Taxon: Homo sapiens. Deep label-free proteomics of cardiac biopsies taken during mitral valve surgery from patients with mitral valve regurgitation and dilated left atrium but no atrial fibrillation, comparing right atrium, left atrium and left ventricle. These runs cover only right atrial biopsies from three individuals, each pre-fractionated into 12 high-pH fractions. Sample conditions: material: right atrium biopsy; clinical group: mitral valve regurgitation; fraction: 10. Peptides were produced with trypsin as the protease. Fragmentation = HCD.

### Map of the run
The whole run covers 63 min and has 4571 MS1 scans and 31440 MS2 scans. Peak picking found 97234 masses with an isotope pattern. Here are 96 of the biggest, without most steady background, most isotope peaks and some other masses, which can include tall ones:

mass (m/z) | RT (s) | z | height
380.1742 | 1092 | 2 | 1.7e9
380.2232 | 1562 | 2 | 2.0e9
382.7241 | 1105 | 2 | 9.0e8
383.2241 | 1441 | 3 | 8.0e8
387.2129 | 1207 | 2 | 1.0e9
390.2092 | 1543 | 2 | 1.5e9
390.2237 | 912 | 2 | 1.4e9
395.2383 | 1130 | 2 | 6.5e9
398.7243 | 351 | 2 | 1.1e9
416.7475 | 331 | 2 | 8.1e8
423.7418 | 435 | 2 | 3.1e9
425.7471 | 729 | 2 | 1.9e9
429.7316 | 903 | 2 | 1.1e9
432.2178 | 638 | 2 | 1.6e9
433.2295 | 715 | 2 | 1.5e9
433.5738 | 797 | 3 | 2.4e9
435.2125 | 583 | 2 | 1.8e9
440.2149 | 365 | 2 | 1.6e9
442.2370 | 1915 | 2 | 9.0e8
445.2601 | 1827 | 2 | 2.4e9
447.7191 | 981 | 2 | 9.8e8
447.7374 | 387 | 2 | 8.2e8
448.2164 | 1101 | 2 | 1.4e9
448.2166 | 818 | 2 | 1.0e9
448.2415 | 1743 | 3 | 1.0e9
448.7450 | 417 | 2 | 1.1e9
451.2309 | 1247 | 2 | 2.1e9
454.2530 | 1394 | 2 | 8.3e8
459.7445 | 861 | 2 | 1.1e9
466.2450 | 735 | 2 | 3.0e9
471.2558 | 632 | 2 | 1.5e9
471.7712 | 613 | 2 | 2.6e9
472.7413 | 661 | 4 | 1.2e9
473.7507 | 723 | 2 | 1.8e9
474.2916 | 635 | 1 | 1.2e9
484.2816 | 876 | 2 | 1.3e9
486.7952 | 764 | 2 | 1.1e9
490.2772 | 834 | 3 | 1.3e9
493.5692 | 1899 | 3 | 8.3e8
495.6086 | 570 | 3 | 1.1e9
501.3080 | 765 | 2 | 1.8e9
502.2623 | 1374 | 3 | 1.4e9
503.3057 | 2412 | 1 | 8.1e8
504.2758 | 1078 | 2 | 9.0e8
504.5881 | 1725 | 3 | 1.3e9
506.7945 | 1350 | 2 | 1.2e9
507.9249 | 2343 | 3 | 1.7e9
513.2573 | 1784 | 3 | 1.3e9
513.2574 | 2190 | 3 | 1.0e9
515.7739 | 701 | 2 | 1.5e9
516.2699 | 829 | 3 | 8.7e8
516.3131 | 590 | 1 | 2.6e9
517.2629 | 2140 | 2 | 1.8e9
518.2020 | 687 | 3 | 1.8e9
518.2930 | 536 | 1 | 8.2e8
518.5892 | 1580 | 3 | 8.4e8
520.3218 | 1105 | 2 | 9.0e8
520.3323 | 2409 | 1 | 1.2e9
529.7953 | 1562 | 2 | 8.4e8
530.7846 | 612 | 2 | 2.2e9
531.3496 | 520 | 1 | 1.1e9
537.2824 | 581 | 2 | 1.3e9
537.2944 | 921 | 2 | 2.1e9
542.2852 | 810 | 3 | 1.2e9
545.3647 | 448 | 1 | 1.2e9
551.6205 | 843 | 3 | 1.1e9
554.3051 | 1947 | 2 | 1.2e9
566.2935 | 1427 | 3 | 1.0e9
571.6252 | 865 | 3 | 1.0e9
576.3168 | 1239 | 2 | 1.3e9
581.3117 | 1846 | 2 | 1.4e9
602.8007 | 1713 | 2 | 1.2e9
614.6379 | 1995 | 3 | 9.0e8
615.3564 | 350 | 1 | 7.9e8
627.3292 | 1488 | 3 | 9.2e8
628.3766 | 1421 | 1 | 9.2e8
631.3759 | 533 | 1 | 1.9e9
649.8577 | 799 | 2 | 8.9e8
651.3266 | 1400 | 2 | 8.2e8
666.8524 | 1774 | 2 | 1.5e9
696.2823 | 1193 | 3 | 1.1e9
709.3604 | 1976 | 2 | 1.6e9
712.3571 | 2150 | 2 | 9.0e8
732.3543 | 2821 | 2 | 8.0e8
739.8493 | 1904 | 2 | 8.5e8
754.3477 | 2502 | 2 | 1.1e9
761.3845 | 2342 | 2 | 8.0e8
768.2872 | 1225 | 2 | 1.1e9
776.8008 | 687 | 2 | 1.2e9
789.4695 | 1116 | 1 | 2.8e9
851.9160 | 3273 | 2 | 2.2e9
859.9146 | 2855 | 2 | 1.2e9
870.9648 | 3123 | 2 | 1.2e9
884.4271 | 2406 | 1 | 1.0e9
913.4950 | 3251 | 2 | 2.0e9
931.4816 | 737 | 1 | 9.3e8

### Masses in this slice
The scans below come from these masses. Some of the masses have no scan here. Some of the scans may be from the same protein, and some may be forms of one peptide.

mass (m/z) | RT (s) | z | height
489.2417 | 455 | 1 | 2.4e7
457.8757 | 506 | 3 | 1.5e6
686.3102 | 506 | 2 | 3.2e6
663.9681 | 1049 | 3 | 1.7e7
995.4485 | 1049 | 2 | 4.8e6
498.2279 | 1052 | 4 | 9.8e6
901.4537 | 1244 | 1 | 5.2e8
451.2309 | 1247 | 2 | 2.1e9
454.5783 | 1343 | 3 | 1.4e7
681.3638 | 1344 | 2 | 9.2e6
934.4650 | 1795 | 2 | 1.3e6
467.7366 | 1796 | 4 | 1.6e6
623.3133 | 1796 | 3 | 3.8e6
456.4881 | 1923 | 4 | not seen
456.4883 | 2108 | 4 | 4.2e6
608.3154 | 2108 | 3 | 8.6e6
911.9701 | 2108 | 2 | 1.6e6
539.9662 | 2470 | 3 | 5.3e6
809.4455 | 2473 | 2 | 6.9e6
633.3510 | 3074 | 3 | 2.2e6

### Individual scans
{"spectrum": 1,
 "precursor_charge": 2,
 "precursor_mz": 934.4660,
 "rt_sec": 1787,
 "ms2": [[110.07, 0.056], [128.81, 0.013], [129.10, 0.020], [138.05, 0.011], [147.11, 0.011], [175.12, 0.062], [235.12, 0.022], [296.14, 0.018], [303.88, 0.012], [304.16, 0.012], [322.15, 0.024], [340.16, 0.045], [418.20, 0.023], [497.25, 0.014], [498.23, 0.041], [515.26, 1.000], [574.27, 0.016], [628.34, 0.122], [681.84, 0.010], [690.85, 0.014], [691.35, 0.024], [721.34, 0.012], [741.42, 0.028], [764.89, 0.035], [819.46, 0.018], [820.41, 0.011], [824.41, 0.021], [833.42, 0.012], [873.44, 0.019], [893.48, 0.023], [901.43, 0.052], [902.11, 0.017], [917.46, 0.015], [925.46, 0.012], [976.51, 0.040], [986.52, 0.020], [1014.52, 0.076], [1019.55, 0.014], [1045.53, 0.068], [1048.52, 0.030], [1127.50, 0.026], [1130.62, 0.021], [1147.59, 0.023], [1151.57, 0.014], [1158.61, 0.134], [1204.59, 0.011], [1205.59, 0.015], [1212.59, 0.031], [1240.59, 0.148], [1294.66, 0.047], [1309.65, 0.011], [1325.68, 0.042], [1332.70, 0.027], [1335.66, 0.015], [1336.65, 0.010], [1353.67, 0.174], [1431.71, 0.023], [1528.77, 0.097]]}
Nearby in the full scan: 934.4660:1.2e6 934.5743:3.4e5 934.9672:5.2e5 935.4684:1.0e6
Ranked matches:
  TTHPHFVRC[+47.9847]IIPNER	90%
From: Myosin-6 (MYH6, P13533)
Assignments:
m/z 110.07: imm H
m/z 175.12: y1
m/z 235.12: internal HP
m/z 304.16: y2
m/z 322.15: b3-H2O
m/z 340.16: b3
m/z 418.20: y3
m/z 497.25: y4-H2O
m/z 498.23: y4-NH3
m/z 515.26: y4
m/z 574.27: b5
m/z 628.34: y5
m/z 721.34: b6
m/z 741.42: y6
m/z 764.89: y12 2+
m/z 820.41: b7
m/z 824.41: y13-H2O 2+
m/z 833.42: y13 2+
m/z 925.46: prec-H2O 2+
m/z 976.51: b8
m/z 1048.52: y8
m/z 1127.50: b9
m/z 1147.59: y9
m/z 1212.59: a10
m/z 1240.59: b10
m/z 1294.66: y10
m/z 1325.68: a11
m/z 1335.66: b11-H2O
m/z 1336.65: b11-NH3
m/z 1353.67: b11
m/z 1431.71: y11
m/z 1528.77: y12

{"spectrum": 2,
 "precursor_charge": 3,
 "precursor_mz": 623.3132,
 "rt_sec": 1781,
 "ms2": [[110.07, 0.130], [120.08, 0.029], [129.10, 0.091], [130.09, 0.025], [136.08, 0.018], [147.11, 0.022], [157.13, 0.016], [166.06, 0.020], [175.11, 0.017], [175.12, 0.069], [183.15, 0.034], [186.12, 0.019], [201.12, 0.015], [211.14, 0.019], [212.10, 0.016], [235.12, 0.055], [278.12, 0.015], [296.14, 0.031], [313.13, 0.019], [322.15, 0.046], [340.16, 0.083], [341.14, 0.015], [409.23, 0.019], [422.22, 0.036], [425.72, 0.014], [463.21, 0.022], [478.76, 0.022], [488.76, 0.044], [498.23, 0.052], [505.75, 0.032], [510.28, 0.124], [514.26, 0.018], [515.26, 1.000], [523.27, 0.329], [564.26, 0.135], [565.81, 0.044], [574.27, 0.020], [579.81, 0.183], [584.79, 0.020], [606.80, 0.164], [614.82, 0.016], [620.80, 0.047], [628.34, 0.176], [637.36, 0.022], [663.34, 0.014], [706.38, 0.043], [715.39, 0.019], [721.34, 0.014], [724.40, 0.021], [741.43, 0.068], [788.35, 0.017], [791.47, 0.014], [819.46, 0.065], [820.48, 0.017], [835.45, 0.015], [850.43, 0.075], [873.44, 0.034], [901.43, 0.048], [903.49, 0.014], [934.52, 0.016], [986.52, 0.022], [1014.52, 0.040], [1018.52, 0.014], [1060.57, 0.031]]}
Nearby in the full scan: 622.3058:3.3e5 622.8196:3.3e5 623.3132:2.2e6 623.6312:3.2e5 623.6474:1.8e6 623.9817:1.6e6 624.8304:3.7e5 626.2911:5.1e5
Same neutral mass as scan 1, in a different charge state and at about the same time. Shared peaks include that scan's b3, b5, b6, y1, y4, y5 and y6.
Ranked matches:
  TTHPHFVRC[+47.9847]IIPNER	90%
From: Myosin-6 (MYH6, P13533)
Assignments:
m/z 110.07: imm H
m/z 120.08: imm F
m/z 175.11: a2
m/z 175.12: y1
m/z 183.15: internal IP-CO
m/z 211.14: internal IP
m/z 212.10: internal PN
m/z 235.12: internal HP
m/z 322.15: b3-H2O
m/z 340.16: b3
m/z 341.14: internal PNE
m/z 488.76: b8 2+
m/z 498.23: y4-NH3
m/z 515.26: y4
m/z 564.26: b9 2+
m/z 574.27: b5
m/z 620.80: b10 2+
m/z 628.34: y5
m/z 637.36: internal PHFVR
m/z 721.34: b6
m/z 724.40: y6-NH3
m/z 741.43: y6
m/z 788.35: internal PHFVRC[+47.9847]

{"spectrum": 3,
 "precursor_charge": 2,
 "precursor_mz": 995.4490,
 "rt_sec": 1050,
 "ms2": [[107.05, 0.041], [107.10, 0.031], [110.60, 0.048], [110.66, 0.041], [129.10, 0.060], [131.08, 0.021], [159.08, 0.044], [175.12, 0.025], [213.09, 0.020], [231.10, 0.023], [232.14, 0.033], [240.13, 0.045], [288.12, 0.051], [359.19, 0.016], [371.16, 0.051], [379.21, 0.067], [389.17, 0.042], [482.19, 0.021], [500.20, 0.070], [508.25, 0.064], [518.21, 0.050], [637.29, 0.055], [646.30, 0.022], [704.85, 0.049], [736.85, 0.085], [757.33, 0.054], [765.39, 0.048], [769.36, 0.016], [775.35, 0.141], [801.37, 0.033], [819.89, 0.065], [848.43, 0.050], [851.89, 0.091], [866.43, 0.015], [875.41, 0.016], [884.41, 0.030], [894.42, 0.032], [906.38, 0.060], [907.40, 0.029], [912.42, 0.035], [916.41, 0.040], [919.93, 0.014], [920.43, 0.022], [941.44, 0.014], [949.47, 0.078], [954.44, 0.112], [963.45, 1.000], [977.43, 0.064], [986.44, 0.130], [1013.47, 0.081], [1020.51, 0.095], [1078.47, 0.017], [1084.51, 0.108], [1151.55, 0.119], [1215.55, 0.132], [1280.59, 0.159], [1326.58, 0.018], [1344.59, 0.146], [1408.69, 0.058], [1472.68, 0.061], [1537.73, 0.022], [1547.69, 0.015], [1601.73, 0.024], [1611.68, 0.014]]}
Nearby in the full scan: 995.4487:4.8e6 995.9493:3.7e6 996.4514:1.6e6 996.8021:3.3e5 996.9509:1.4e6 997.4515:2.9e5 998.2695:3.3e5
Ranked matches:
  SAETEKEMATM[+15.9949]KEEFGR	99%
From: Myosin-6 (MYH6, P13533)
Assignments:
m/z 131.08: a2
m/z 159.08: b2
m/z 175.12: y1
m/z 213.09: internal ET-H2O
m/z 231.10: internal ET
m/z 232.14: y2
m/z 288.12: b3
m/z 359.19: internal TEK
m/z 371.16: b4-H2O
m/z 379.21: y3
m/z 389.17: b4
m/z 500.20: b5-H2O
m/z 508.25: y4
m/z 518.21: b5
m/z 637.29: y5
m/z 646.30: b6
m/z 704.85: y12-CH4SO 2+
m/z 736.85: y12 2+
m/z 757.33: b7-H2O
m/z 765.39: y6
m/z 769.36: y13-CH4SO 2+
m/z 775.35: b7
m/z 801.37: y13 2+
m/z 819.89: y14-CH4SO 2+
m/z 848.43: y7-CH4SO
m/z 851.89: y14 2+
m/z 884.41: y15-CH4SO 2+
m/z 894.42: y7-H2O
m/z 906.38: b8
m/z 912.42: y7
m/z 916.41: y15 2+
m/z 949.47: y8-CH4SO
m/z 963.45: prec-CH4SO 2+
m/z 977.43: b9
m/z 986.44: prec-H2O 2+
m/z 1013.47: y8
m/z 1020.51: y9-CH4SO
m/z 1078.47: b10
m/z 1084.51: y9
m/z 1151.55: y10-CH4SO
m/z 1215.55: y10
m/z 1280.59: y11-CH4SO
m/z 1326.58: y11-H2O
m/z 1344.59: y11
m/z 1408.69: y12-CH4SO
m/z 1472.68: y12
m/z 1537.73: y13-CH4SO
m/z 1547.69: b14-CH4SO
m/z 1601.73: y13
m/z 1611.68: b14

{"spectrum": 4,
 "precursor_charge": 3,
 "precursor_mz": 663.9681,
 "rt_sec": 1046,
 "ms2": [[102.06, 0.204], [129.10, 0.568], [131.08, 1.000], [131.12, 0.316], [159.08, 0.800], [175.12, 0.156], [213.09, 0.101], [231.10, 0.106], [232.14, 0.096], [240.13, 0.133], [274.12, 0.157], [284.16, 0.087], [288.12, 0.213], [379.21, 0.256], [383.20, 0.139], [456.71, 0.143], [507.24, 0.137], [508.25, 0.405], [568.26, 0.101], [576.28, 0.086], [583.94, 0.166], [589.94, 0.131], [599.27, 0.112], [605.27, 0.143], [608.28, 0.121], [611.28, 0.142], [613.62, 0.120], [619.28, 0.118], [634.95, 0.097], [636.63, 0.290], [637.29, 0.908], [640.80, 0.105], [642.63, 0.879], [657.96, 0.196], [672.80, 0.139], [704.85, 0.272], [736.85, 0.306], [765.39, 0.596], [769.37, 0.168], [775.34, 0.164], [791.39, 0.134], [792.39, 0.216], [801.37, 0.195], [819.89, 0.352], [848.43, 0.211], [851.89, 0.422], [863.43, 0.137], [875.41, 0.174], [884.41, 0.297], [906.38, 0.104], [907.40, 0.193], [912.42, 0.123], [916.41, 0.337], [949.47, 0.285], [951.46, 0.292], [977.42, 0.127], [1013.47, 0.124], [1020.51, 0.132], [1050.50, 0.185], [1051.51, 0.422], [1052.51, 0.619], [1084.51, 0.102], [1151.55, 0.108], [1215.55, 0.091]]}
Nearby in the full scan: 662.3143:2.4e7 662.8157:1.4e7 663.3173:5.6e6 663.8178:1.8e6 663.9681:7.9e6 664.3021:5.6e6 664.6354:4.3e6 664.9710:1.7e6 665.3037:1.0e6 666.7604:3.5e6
Same neutral mass as scan 3, at another charge and at about the same time. The peaks in common include that scan's y7, y8, y9, y10, y12 2+, y13 2+, y14 2+ and y15 2+.
Ranked matches:
  SAETEKEMATM[+15.9949]KEEFGR	99%
From: Myosin-6 (MYH6, P13533)
Assignments:
m/z 102.06: imm E
m/z 131.08: a2
m/z 159.08: b2
m/z 175.12: y1
m/z 213.09: internal ET-H2O
m/z 231.10: internal ET
m/z 232.14: y2
m/z 288.12: b3
m/z 379.21: y3
m/z 383.20: y6 2+
m/z 456.71: y7 2+
m/z 507.24: y8 2+
m/z 508.25: y4
m/z 568.26: y14 3+
m/z 576.28: y10-CH4SO 2+
m/z 599.27: y10-H2O 2+
m/z 608.28: y10 2+
m/z 611.28: y15 3+
m/z 619.28: y5-H2O
m/z 634.95: y16 3+
m/z 637.29: y5
m/z 640.80: y11-CH4SO 2+
m/z 642.63: prec-CH4SO 3+
m/z 657.96: prec-H2O 3+
m/z 672.80: y11 2+
m/z 704.85: y12-CH4SO 2+
m/z 736.85: y12 2+
m/z 765.39: y6
m/z 769.37: y13-CH4SO 2+
m/z 775.34: b7
m/z 801.37: y13 2+
m/z 819.89: y14-CH4SO 2+
m/z 848.43: y7-CH4SO
m/z 851.89: y14 2+
m/z 884.41: y15-CH4SO 2+
m/z 906.38: b8
m/z 907.40: y15-H2O 2+
m/z 912.42: y7
m/z 916.41: y15 2+
m/z 949.47: y8-CH4SO
m/z 977.42: b9
m/z 1013.47: y8
m/z 1020.51: y9-CH4SO
m/z 1084.51: y9
m/z 1151.55: y10-CH4SO
m/z 1215.55: y10

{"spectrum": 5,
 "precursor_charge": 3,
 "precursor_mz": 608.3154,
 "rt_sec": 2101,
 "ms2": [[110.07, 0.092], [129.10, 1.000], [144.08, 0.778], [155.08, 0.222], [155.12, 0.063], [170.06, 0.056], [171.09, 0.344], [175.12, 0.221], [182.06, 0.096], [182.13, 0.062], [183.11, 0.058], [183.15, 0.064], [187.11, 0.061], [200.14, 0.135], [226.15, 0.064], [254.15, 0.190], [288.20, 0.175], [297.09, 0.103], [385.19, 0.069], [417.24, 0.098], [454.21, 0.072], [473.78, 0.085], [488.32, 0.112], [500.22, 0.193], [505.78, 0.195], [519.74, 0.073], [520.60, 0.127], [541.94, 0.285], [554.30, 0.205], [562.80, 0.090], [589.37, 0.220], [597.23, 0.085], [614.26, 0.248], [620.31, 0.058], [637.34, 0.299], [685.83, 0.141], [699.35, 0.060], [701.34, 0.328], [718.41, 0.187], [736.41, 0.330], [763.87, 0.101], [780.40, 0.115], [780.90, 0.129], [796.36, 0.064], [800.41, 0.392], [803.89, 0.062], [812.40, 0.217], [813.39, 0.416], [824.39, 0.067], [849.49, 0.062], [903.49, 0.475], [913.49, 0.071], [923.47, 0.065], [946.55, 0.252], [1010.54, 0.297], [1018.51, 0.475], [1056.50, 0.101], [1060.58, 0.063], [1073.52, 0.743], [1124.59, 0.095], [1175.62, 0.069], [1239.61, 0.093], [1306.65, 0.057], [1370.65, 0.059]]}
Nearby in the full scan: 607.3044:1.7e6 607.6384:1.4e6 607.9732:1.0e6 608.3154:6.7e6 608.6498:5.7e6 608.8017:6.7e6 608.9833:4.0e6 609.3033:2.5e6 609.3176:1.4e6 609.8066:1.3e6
Ranked matches:
  KAPGVMDNPLVM[+15.9949]HQ[+0.9840]LR	99%
From: Myosin-6 (MYH6, P13533)
Assignments:
m/z 110.07: imm H
m/z 175.12: y1
m/z 182.13: b2-H2O
m/z 183.11: b2-NH3
m/z 200.14: b2
m/z 254.15: internal PGV
m/z 288.20: y2
m/z 385.19: internal PGVM
m/z 417.24: y3
m/z 473.78: y8-CH4SO 2+
m/z 500.22: internal PGVMD
m/z 505.78: y8 2+
m/z 541.94: y14 3+
m/z 554.30: y4
m/z 562.80: y9 2+
m/z 614.26: internal PGVMDN
m/z 620.31: y10 2+
m/z 637.34: y5-CH4SO
m/z 685.83: y11 2+
m/z 699.35: b7
m/z 701.34: y5
m/z 736.41: y6-CH4SO
m/z 763.87: y13 2+
m/z 780.40: y14-CH4SO 2+
m/z 780.90: y14-CH4SO 2+ iso1
m/z 796.36: b8-NH3
m/z 800.41: y6
m/z 803.89: y14-NH3 2+
m/z 812.40: y14 2+
m/z 813.39: b8
m/z 849.49: y7-CH4SO
m/z 913.49: y7
m/z 946.55: y8-CH4SO
m/z 1010.54: y8
m/z 1060.58: y9-CH4SO
m/z 1124.59: y9
m/z 1175.62: y10-CH4SO
m/z 1239.61: y10
m/z 1306.65: y11-CH4SO
m/z 1370.65: y11

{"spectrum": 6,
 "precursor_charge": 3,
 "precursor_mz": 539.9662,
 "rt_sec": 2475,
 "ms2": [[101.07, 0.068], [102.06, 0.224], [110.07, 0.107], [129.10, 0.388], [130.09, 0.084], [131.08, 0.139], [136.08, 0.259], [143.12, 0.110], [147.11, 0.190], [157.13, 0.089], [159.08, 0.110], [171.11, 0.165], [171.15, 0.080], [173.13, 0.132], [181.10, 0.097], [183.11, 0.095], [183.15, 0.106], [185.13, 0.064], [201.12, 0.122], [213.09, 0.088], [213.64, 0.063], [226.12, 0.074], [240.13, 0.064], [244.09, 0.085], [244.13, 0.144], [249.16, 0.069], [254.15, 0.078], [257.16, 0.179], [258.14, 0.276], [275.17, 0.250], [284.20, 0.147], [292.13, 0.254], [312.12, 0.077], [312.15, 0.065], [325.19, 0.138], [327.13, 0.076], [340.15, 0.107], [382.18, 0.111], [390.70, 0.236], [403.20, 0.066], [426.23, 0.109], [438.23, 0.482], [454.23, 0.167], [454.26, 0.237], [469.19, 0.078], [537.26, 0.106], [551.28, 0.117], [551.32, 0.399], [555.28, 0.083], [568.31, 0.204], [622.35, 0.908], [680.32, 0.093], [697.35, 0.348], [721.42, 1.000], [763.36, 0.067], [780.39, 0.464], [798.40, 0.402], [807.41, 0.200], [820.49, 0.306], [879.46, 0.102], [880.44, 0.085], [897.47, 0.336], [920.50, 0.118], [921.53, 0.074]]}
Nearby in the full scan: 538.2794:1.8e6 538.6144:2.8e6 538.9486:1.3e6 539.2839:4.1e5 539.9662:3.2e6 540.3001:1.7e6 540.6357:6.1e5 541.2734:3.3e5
Ranked matches:
  KDPLNETVVALYQK	99%
From: Myosin-6 (MYH6, P13533)
Assignments:
m/z 101.07: imm Q
m/z 102.06: imm E
m/z 129.10: y1-H2O
m/z 130.09: y1-NH3
m/z 136.08: imm Y
m/z 143.12: internal VA-CO
m/z 147.11: y1
m/z 157.13: internal AL-CO
m/z 171.11: internal VA
m/z 173.13: internal TV-CO
m/z 183.11: internal TV-H2O
m/z 185.13: internal AL
m/z 201.12: internal TV
m/z 213.09: internal DP
m/z 226.12: b2-H2O
m/z 244.09: internal NE
m/z 244.13: b2
m/z 257.16: y2-H2O
m/z 258.14: y2-NH3
m/z 275.17: y2
m/z 284.20: internal VAL
m/z 292.13: internal YQ
m/z 325.19: internal PLN
m/z 390.70: b7-H2O 2+
m/z 438.23: y3
m/z 454.23: internal PLNE
m/z 454.26: b4
m/z 551.28: b5-NH3
m/z 551.32: y4
m/z 555.28: internal PLNET
m/z 568.31: b5
m/z 622.35: y5
m/z 680.32: b6-NH3
m/z 697.35: b6
m/z 721.42: y6
m/z 780.39: b7-H2O
m/z 798.40: b7
m/z 820.49: y7
m/z 879.46: b8-H2O
m/z 880.44: b8-NH3
m/z 897.47: b8

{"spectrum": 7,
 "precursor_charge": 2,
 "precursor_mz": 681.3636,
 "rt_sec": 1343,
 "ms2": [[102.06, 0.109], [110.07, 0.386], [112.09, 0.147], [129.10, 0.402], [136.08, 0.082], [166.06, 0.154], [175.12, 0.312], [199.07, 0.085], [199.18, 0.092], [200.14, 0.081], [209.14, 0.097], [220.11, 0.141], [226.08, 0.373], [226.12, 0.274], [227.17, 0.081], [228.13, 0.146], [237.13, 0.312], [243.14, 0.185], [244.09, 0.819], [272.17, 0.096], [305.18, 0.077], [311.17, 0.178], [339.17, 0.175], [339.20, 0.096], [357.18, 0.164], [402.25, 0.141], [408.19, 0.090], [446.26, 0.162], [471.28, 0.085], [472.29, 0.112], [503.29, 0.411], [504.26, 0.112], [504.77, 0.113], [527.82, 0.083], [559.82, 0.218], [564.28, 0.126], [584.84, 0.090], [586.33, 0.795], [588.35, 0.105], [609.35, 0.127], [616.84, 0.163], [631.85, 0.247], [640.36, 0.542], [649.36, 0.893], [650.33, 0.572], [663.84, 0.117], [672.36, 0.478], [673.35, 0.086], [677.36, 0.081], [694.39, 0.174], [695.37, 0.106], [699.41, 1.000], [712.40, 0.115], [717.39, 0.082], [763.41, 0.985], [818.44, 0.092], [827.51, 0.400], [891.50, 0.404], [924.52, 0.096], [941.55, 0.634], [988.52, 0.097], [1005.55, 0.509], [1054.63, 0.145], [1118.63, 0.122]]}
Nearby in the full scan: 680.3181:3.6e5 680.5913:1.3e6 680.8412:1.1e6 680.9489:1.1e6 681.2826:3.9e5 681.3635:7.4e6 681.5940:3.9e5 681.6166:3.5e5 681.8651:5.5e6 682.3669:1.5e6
Ranked matches:
  ENLNKLM[+15.9949]TNLR	99%
From: Myosin-6 (MYH6, P13533) (or a close relative)
Assignments:
m/z 102.06: a1
m/z 112.09: imm R-NH3
m/z 175.12: y1
m/z 200.14: internal NL-CO
m/z 226.08: b2-H2O
m/z 228.13: internal NL
m/z 243.14: internal NK
m/z 244.09: b2
m/z 339.17: b3-H2O
m/z 357.18: b3
m/z 402.25: y3
m/z 446.26: y7 2+
m/z 503.29: y4
m/z 527.82: y9-CH4SO 2+
m/z 559.82: y9 2+
m/z 584.84: y10-CH4SO 2+
m/z 586.33: y5-CH4SO
m/z 616.84: y10 2+
m/z 649.36: prec-CH4SO 2+
m/z 650.33: y5
m/z 672.36: prec-H2O 2+
m/z 694.39: b6-H2O
m/z 695.37: b6-NH3
m/z 699.41: y6-CH4SO
m/z 712.40: b6
m/z 763.41: y6
m/z 827.51: y7-CH4SO
m/z 891.50: y7
m/z 941.55: y8-CH4SO
m/z 988.52: y8-NH3
m/z 1005.55: y8
m/z 1054.63: y9-CH4SO
m/z 1118.63: y9

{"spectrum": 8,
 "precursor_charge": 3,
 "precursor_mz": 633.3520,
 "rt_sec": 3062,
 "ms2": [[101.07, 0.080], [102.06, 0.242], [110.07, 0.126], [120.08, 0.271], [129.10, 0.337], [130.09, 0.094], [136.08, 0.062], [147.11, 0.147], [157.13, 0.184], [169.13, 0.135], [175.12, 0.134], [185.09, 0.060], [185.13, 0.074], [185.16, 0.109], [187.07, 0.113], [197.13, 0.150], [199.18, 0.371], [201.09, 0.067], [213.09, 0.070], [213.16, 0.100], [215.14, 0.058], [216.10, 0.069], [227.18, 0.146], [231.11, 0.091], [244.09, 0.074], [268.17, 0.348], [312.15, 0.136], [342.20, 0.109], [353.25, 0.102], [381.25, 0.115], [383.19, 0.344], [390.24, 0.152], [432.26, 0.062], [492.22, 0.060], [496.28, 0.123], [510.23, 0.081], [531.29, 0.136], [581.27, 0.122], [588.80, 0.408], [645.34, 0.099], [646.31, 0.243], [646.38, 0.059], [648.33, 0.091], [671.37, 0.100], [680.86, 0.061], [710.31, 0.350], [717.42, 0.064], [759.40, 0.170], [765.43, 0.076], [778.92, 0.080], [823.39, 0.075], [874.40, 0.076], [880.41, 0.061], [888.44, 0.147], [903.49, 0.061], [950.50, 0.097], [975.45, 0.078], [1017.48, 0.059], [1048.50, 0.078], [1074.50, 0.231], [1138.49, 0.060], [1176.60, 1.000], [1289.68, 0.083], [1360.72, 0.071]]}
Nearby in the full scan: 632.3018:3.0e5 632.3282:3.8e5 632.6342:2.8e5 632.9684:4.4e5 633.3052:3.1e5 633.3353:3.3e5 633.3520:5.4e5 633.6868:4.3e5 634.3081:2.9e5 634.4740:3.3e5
Ranked matches:
  ILN[+0.9840]PVAIPEGQFIDSRK	99%
From: Myosin-6 (MYH6, P13533)
Assignments:
m/z 101.07: imm Q
m/z 102.06: imm E
m/z 120.08: imm F
m/z 129.10: y1-H2O
m/z 130.09: y1-NH3
m/z 147.11: y1
m/z 199.18: a2
m/z 227.18: b2
m/z 268.17: internal PVA
m/z 312.15: internal N[+0.9840]PV
m/z 342.20: b3
m/z 381.25: internal PVAI
m/z 383.19: internal N[+0.9840]PVA
m/z 390.24: y3
m/z 588.80: y10 2+
m/z 645.34: y11 2+
m/z 680.86: y12 2+
m/z 765.43: y6
m/z 778.92: y14 2+
m/z 950.50: y8
m/z 1176.60: y10
m/z 1289.68: y11
m/z 1360.72: y12

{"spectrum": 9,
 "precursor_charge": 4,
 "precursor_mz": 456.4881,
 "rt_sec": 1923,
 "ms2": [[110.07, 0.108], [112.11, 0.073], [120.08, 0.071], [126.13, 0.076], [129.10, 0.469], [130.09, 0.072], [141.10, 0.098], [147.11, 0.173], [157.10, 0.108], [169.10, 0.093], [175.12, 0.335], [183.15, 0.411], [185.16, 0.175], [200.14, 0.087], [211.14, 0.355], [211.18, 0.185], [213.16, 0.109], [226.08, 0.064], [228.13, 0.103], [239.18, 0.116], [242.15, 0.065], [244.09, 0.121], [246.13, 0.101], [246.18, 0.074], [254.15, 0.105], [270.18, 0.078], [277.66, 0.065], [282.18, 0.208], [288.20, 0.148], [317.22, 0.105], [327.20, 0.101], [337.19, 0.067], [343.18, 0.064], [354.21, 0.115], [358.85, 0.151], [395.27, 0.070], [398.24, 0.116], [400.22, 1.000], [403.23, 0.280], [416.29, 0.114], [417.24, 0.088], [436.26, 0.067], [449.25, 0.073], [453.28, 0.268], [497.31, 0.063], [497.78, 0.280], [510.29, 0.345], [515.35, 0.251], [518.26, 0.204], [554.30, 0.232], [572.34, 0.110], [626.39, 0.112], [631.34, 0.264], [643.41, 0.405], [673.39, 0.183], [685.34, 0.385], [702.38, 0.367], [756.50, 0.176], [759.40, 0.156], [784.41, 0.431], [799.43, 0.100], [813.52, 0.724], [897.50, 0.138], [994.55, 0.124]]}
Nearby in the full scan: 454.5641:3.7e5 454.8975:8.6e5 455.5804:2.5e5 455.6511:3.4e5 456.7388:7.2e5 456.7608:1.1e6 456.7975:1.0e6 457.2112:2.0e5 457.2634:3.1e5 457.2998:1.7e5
Same neutral mass as scan 5, at another charge, but 3 min earlier. A modification may sit on another residue here, which would move the fragments between the two sites. Shared peaks include that scan's b2, y1, y2, y3 and y4.
Ranked matches:
  KAPGVM[+15.9949]DNPLVMHQ[+0.9840]LR	98%
From: Myosin-6 (MYH6, P13533)
Assignments:
m/z 110.07: imm H
m/z 169.10: b4-NH3 2+
m/z 175.12: y1
m/z 200.14: b2
m/z 254.15: internal PGV
m/z 277.66: y4 2+
m/z 288.20: y2
m/z 337.19: b4-NH3
m/z 343.18: y5 2+
m/z 354.21: b4
m/z 400.22: y3-NH3
m/z 417.24: y3
m/z 436.26: b5-NH3
m/z 449.25: y7 2+
m/z 453.28: b5
m/z 497.78: y8 2+
m/z 554.30: y4
m/z 685.34: y5
m/z 784.41: y6
m/z 897.50: y7
m/z 994.55: y8

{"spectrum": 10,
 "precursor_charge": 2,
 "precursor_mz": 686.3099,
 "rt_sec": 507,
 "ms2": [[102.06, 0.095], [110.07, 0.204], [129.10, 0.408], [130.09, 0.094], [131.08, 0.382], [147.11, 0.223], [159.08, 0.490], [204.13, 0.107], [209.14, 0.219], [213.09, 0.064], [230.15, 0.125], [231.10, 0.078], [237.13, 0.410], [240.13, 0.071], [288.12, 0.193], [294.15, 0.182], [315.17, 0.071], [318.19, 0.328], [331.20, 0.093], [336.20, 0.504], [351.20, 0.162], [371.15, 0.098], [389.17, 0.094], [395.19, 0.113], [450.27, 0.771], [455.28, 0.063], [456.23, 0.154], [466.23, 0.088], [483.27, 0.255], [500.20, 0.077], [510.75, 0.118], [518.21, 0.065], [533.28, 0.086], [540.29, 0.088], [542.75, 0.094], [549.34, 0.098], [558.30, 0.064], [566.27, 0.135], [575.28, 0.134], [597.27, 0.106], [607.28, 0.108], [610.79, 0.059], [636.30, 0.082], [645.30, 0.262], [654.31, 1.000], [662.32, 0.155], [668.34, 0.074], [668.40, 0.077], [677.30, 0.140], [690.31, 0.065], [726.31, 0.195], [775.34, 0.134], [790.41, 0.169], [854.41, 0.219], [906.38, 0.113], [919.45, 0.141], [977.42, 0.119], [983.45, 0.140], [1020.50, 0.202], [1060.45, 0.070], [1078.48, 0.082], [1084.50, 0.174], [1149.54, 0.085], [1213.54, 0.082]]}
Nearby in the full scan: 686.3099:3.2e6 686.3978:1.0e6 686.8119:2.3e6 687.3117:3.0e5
Compared with scan 4, the neutral mass is about 618.28 Da lighter. Shared peaks include that scan's b2, b3, b7, b8 and b9. Moved by the same mass: that scan's y6 to 147.11 (y1 here), y7 to 294.15 (y2 here), y8 to 395.19 (y3 here), y9 to 466.23 (y4 here), y10 to 597.27 (y5 here).
Ranked matches:
  SAETEKEMATM[+15.9949]K	99%
From: Myosin-6 (MYH6, P13533) (or a close relative)
Assignments:
m/z 102.06: imm E
m/z 129.10: y1-H2O
m/z 130.09: y1-NH3
m/z 131.08: a2
m/z 147.11: y1
m/z 159.08: b2
m/z 230.15: y2-CH4SO
m/z 288.12: b3
m/z 294.15: y2
m/z 331.20: y3-CH4SO
m/z 371.15: b4-H2O
m/z 389.17: b4
m/z 395.19: y3
m/z 466.23: y4
m/z 500.20: b5-H2O
m/z 510.75: y9-CH4SO 2+
m/z 518.21: b5
m/z 533.28: y5-CH4SO
m/z 542.75: y9 2+
m/z 575.28: y10-CH4SO 2+
m/z 597.27: y5
m/z 607.28: y10 2+
m/z 654.31: prec-CH4SO 2+
m/z 662.32: y6-CH4SO
m/z 677.30: prec-H2O 2+
m/z 726.31: y6
m/z 775.34: b7
m/z 790.41: y7-CH4SO
m/z 854.41: y7
m/z 906.38: b8
m/z 919.45: y8-CH4SO
m/z 977.42: b9
m/z 983.45: y8
m/z 1020.50: y9-CH4SO
m/z 1078.48: b10
m/z 1084.50: y9
m/z 1149.54: y10-CH4SO
m/z 1213.54: y10

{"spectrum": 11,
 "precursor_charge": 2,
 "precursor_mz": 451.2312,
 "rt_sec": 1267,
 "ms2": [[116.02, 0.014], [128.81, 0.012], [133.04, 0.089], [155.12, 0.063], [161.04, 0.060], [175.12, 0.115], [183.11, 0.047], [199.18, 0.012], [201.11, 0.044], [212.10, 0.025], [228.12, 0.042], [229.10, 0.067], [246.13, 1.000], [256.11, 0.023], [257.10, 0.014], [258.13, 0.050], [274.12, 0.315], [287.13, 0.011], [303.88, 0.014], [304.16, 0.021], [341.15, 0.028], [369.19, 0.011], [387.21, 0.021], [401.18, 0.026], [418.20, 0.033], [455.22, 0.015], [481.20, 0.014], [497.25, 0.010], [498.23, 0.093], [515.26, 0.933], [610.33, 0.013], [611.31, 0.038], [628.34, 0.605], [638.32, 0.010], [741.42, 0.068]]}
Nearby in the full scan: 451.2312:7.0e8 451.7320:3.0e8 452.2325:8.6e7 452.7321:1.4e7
Compared with scan 1, this peptide measures about 966.47 Da lighter. Shared peaks include that scan's y1, y2, y3, y4, y5 and y6. Shifted by that mass: scan 1's b10 to 274.12 (b2 here), b11 to 387.21 (b3 here).
Ranked matches:
  C[+57.0215]IIPNER	99%
From: Myosin-6 (MYH6, P13533)
Assignments:
m/z 133.04: a1
m/z 175.12: y1
m/z 212.10: internal PN
m/z 246.13: a2
m/z 256.11: b2-H2O
m/z 258.13: y4 2+
m/z 274.12: b2
m/z 287.13: y2-NH3
m/z 304.16: y2
m/z 341.15: internal PNE
m/z 369.19: b3-H2O
m/z 387.21: b3
m/z 401.18: y3-NH3
m/z 418.20: y3
m/z 497.25: y4-H2O
m/z 498.23: y4-NH3
m/z 515.26: y4
m/z 610.33: y5-H2O
m/z 611.31: y5-NH3
m/z 628.34: y5
m/z 741.42: y6

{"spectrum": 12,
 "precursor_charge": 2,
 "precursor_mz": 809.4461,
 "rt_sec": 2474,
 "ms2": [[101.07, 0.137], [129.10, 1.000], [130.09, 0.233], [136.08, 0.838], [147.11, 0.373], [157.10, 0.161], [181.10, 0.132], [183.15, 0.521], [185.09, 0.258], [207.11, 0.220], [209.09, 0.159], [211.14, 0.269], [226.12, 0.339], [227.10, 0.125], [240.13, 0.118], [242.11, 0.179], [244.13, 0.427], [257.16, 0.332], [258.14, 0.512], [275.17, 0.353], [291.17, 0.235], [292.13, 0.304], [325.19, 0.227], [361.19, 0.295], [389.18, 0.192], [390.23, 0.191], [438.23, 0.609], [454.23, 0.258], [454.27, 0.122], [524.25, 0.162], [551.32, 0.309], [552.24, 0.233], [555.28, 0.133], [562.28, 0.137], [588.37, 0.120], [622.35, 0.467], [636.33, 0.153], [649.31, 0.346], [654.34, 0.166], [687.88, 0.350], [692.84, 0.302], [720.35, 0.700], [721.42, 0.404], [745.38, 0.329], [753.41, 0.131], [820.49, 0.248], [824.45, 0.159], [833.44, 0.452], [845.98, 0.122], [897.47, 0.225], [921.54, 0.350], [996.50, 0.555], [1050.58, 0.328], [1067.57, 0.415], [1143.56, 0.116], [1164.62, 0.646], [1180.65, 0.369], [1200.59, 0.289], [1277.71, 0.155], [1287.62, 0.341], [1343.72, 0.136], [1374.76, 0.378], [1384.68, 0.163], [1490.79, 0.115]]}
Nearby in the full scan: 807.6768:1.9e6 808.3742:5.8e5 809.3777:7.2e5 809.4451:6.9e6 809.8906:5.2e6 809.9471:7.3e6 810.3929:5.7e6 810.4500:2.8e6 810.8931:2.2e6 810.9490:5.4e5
The same neutral mass as scan 6, in a different charge state and at about the same time. Recurring here: that scan's b8, y1, y2, y3, y4, y5, y6 and y7.
Ranked matches:
  KDPLNETVVALYQK	99%
From: Myosin-6 (MYH6, P13533)
Assignments:
m/z 101.07: imm Q
m/z 129.10: y1-H2O
m/z 130.09: y1-NH3
m/z 136.08: imm Y
m/z 147.11: y1
m/z 183.15: internal PL-CO
m/z 211.14: internal PL
m/z 226.12: b2-H2O
m/z 227.10: b2-NH3
m/z 244.13: b2
m/z 257.16: y2-H2O
m/z 258.14: y2-NH3
m/z 275.17: y2
m/z 292.13: internal YQ
m/z 325.19: internal PLN
m/z 438.23: y3
m/z 454.23: internal PLNE
m/z 454.27: b4
m/z 551.32: y4
m/z 555.28: internal PLNET
m/z 622.35: y5
m/z 654.34: internal PLNETV
m/z 687.88: y12 2+
m/z 721.42: y6
m/z 820.49: y7
m/z 897.47: b8
m/z 921.54: y8
m/z 1050.58: y9
m/z 1067.57: b10
m/z 1164.62: y10
m/z 1180.65: b11
m/z 1277.71: y11
m/z 1343.72: b12
m/z 1374.76: y12

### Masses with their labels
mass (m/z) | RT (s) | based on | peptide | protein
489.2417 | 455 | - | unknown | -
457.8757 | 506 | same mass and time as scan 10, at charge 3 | SAETEKEMATM[+15.9949]K | MYH6 (or a close relative)
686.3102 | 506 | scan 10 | SAETEKEMATM[+15.9949]K | MYH6 (or a close relative)
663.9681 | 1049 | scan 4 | SAETEKEMATM[+15.9949]KEEFGR | MYH6
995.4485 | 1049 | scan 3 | SAETEKEMATM[+15.9949]KEEFGR | MYH6
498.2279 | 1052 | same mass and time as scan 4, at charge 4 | SAETEKEMATM[+15.9949]KEEFGR | MYH6
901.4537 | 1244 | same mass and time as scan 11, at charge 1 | C[+57.0215]IIPNER | MYH6
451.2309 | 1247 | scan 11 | C[+57.0215]IIPNER | MYH6
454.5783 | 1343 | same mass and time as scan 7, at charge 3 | ENLNKLM[+15.9949]TNLR | MYH6 (or a close relative)
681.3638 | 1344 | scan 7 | ENLNKLM[+15.9949]TNLR | MYH6 (or a close relative)
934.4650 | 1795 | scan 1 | TTHPHFVRC[+47.9847]IIPNER | MYH6
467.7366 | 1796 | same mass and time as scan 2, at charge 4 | TTHPHFVRC[+47.9847]IIPNER | MYH6
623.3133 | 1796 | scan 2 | TTHPHFVRC[+47.9847]IIPNER | MYH6
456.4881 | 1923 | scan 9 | KAPGVM[+15.9949]DNPLVMHQ[+0.9840]LR | MYH6
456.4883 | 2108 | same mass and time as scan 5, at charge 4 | KAPGVMDNPLVM[+15.9949]HQ[+0.9840]LR | MYH6
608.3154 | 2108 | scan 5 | KAPGVMDNPLVM[+15.9949]HQ[+0.9840]LR | MYH6
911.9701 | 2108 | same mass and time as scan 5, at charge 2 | KAPGVMDNPLVM[+15.9949]HQ[+0.9840]LR | MYH6
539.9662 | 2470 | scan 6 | KDPLNETVVALYQK | MYH6
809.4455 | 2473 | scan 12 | KDPLNETVVALYQK | MYH6
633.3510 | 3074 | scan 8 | ILN[+0.9840]PVAIPEGQFIDSRK | MYH6

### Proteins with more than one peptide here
- Scans 1, 2, 3, 4, 5, 6, 7, 8, 9, 10, 11 and 12: 8 peptides of Myosin-6 (MYH6, P13533). These scans cover residues 599-612, 655-696, 726-742 and 844-860 of its 1939 residues. 2 of the peptides could also come from a close relative.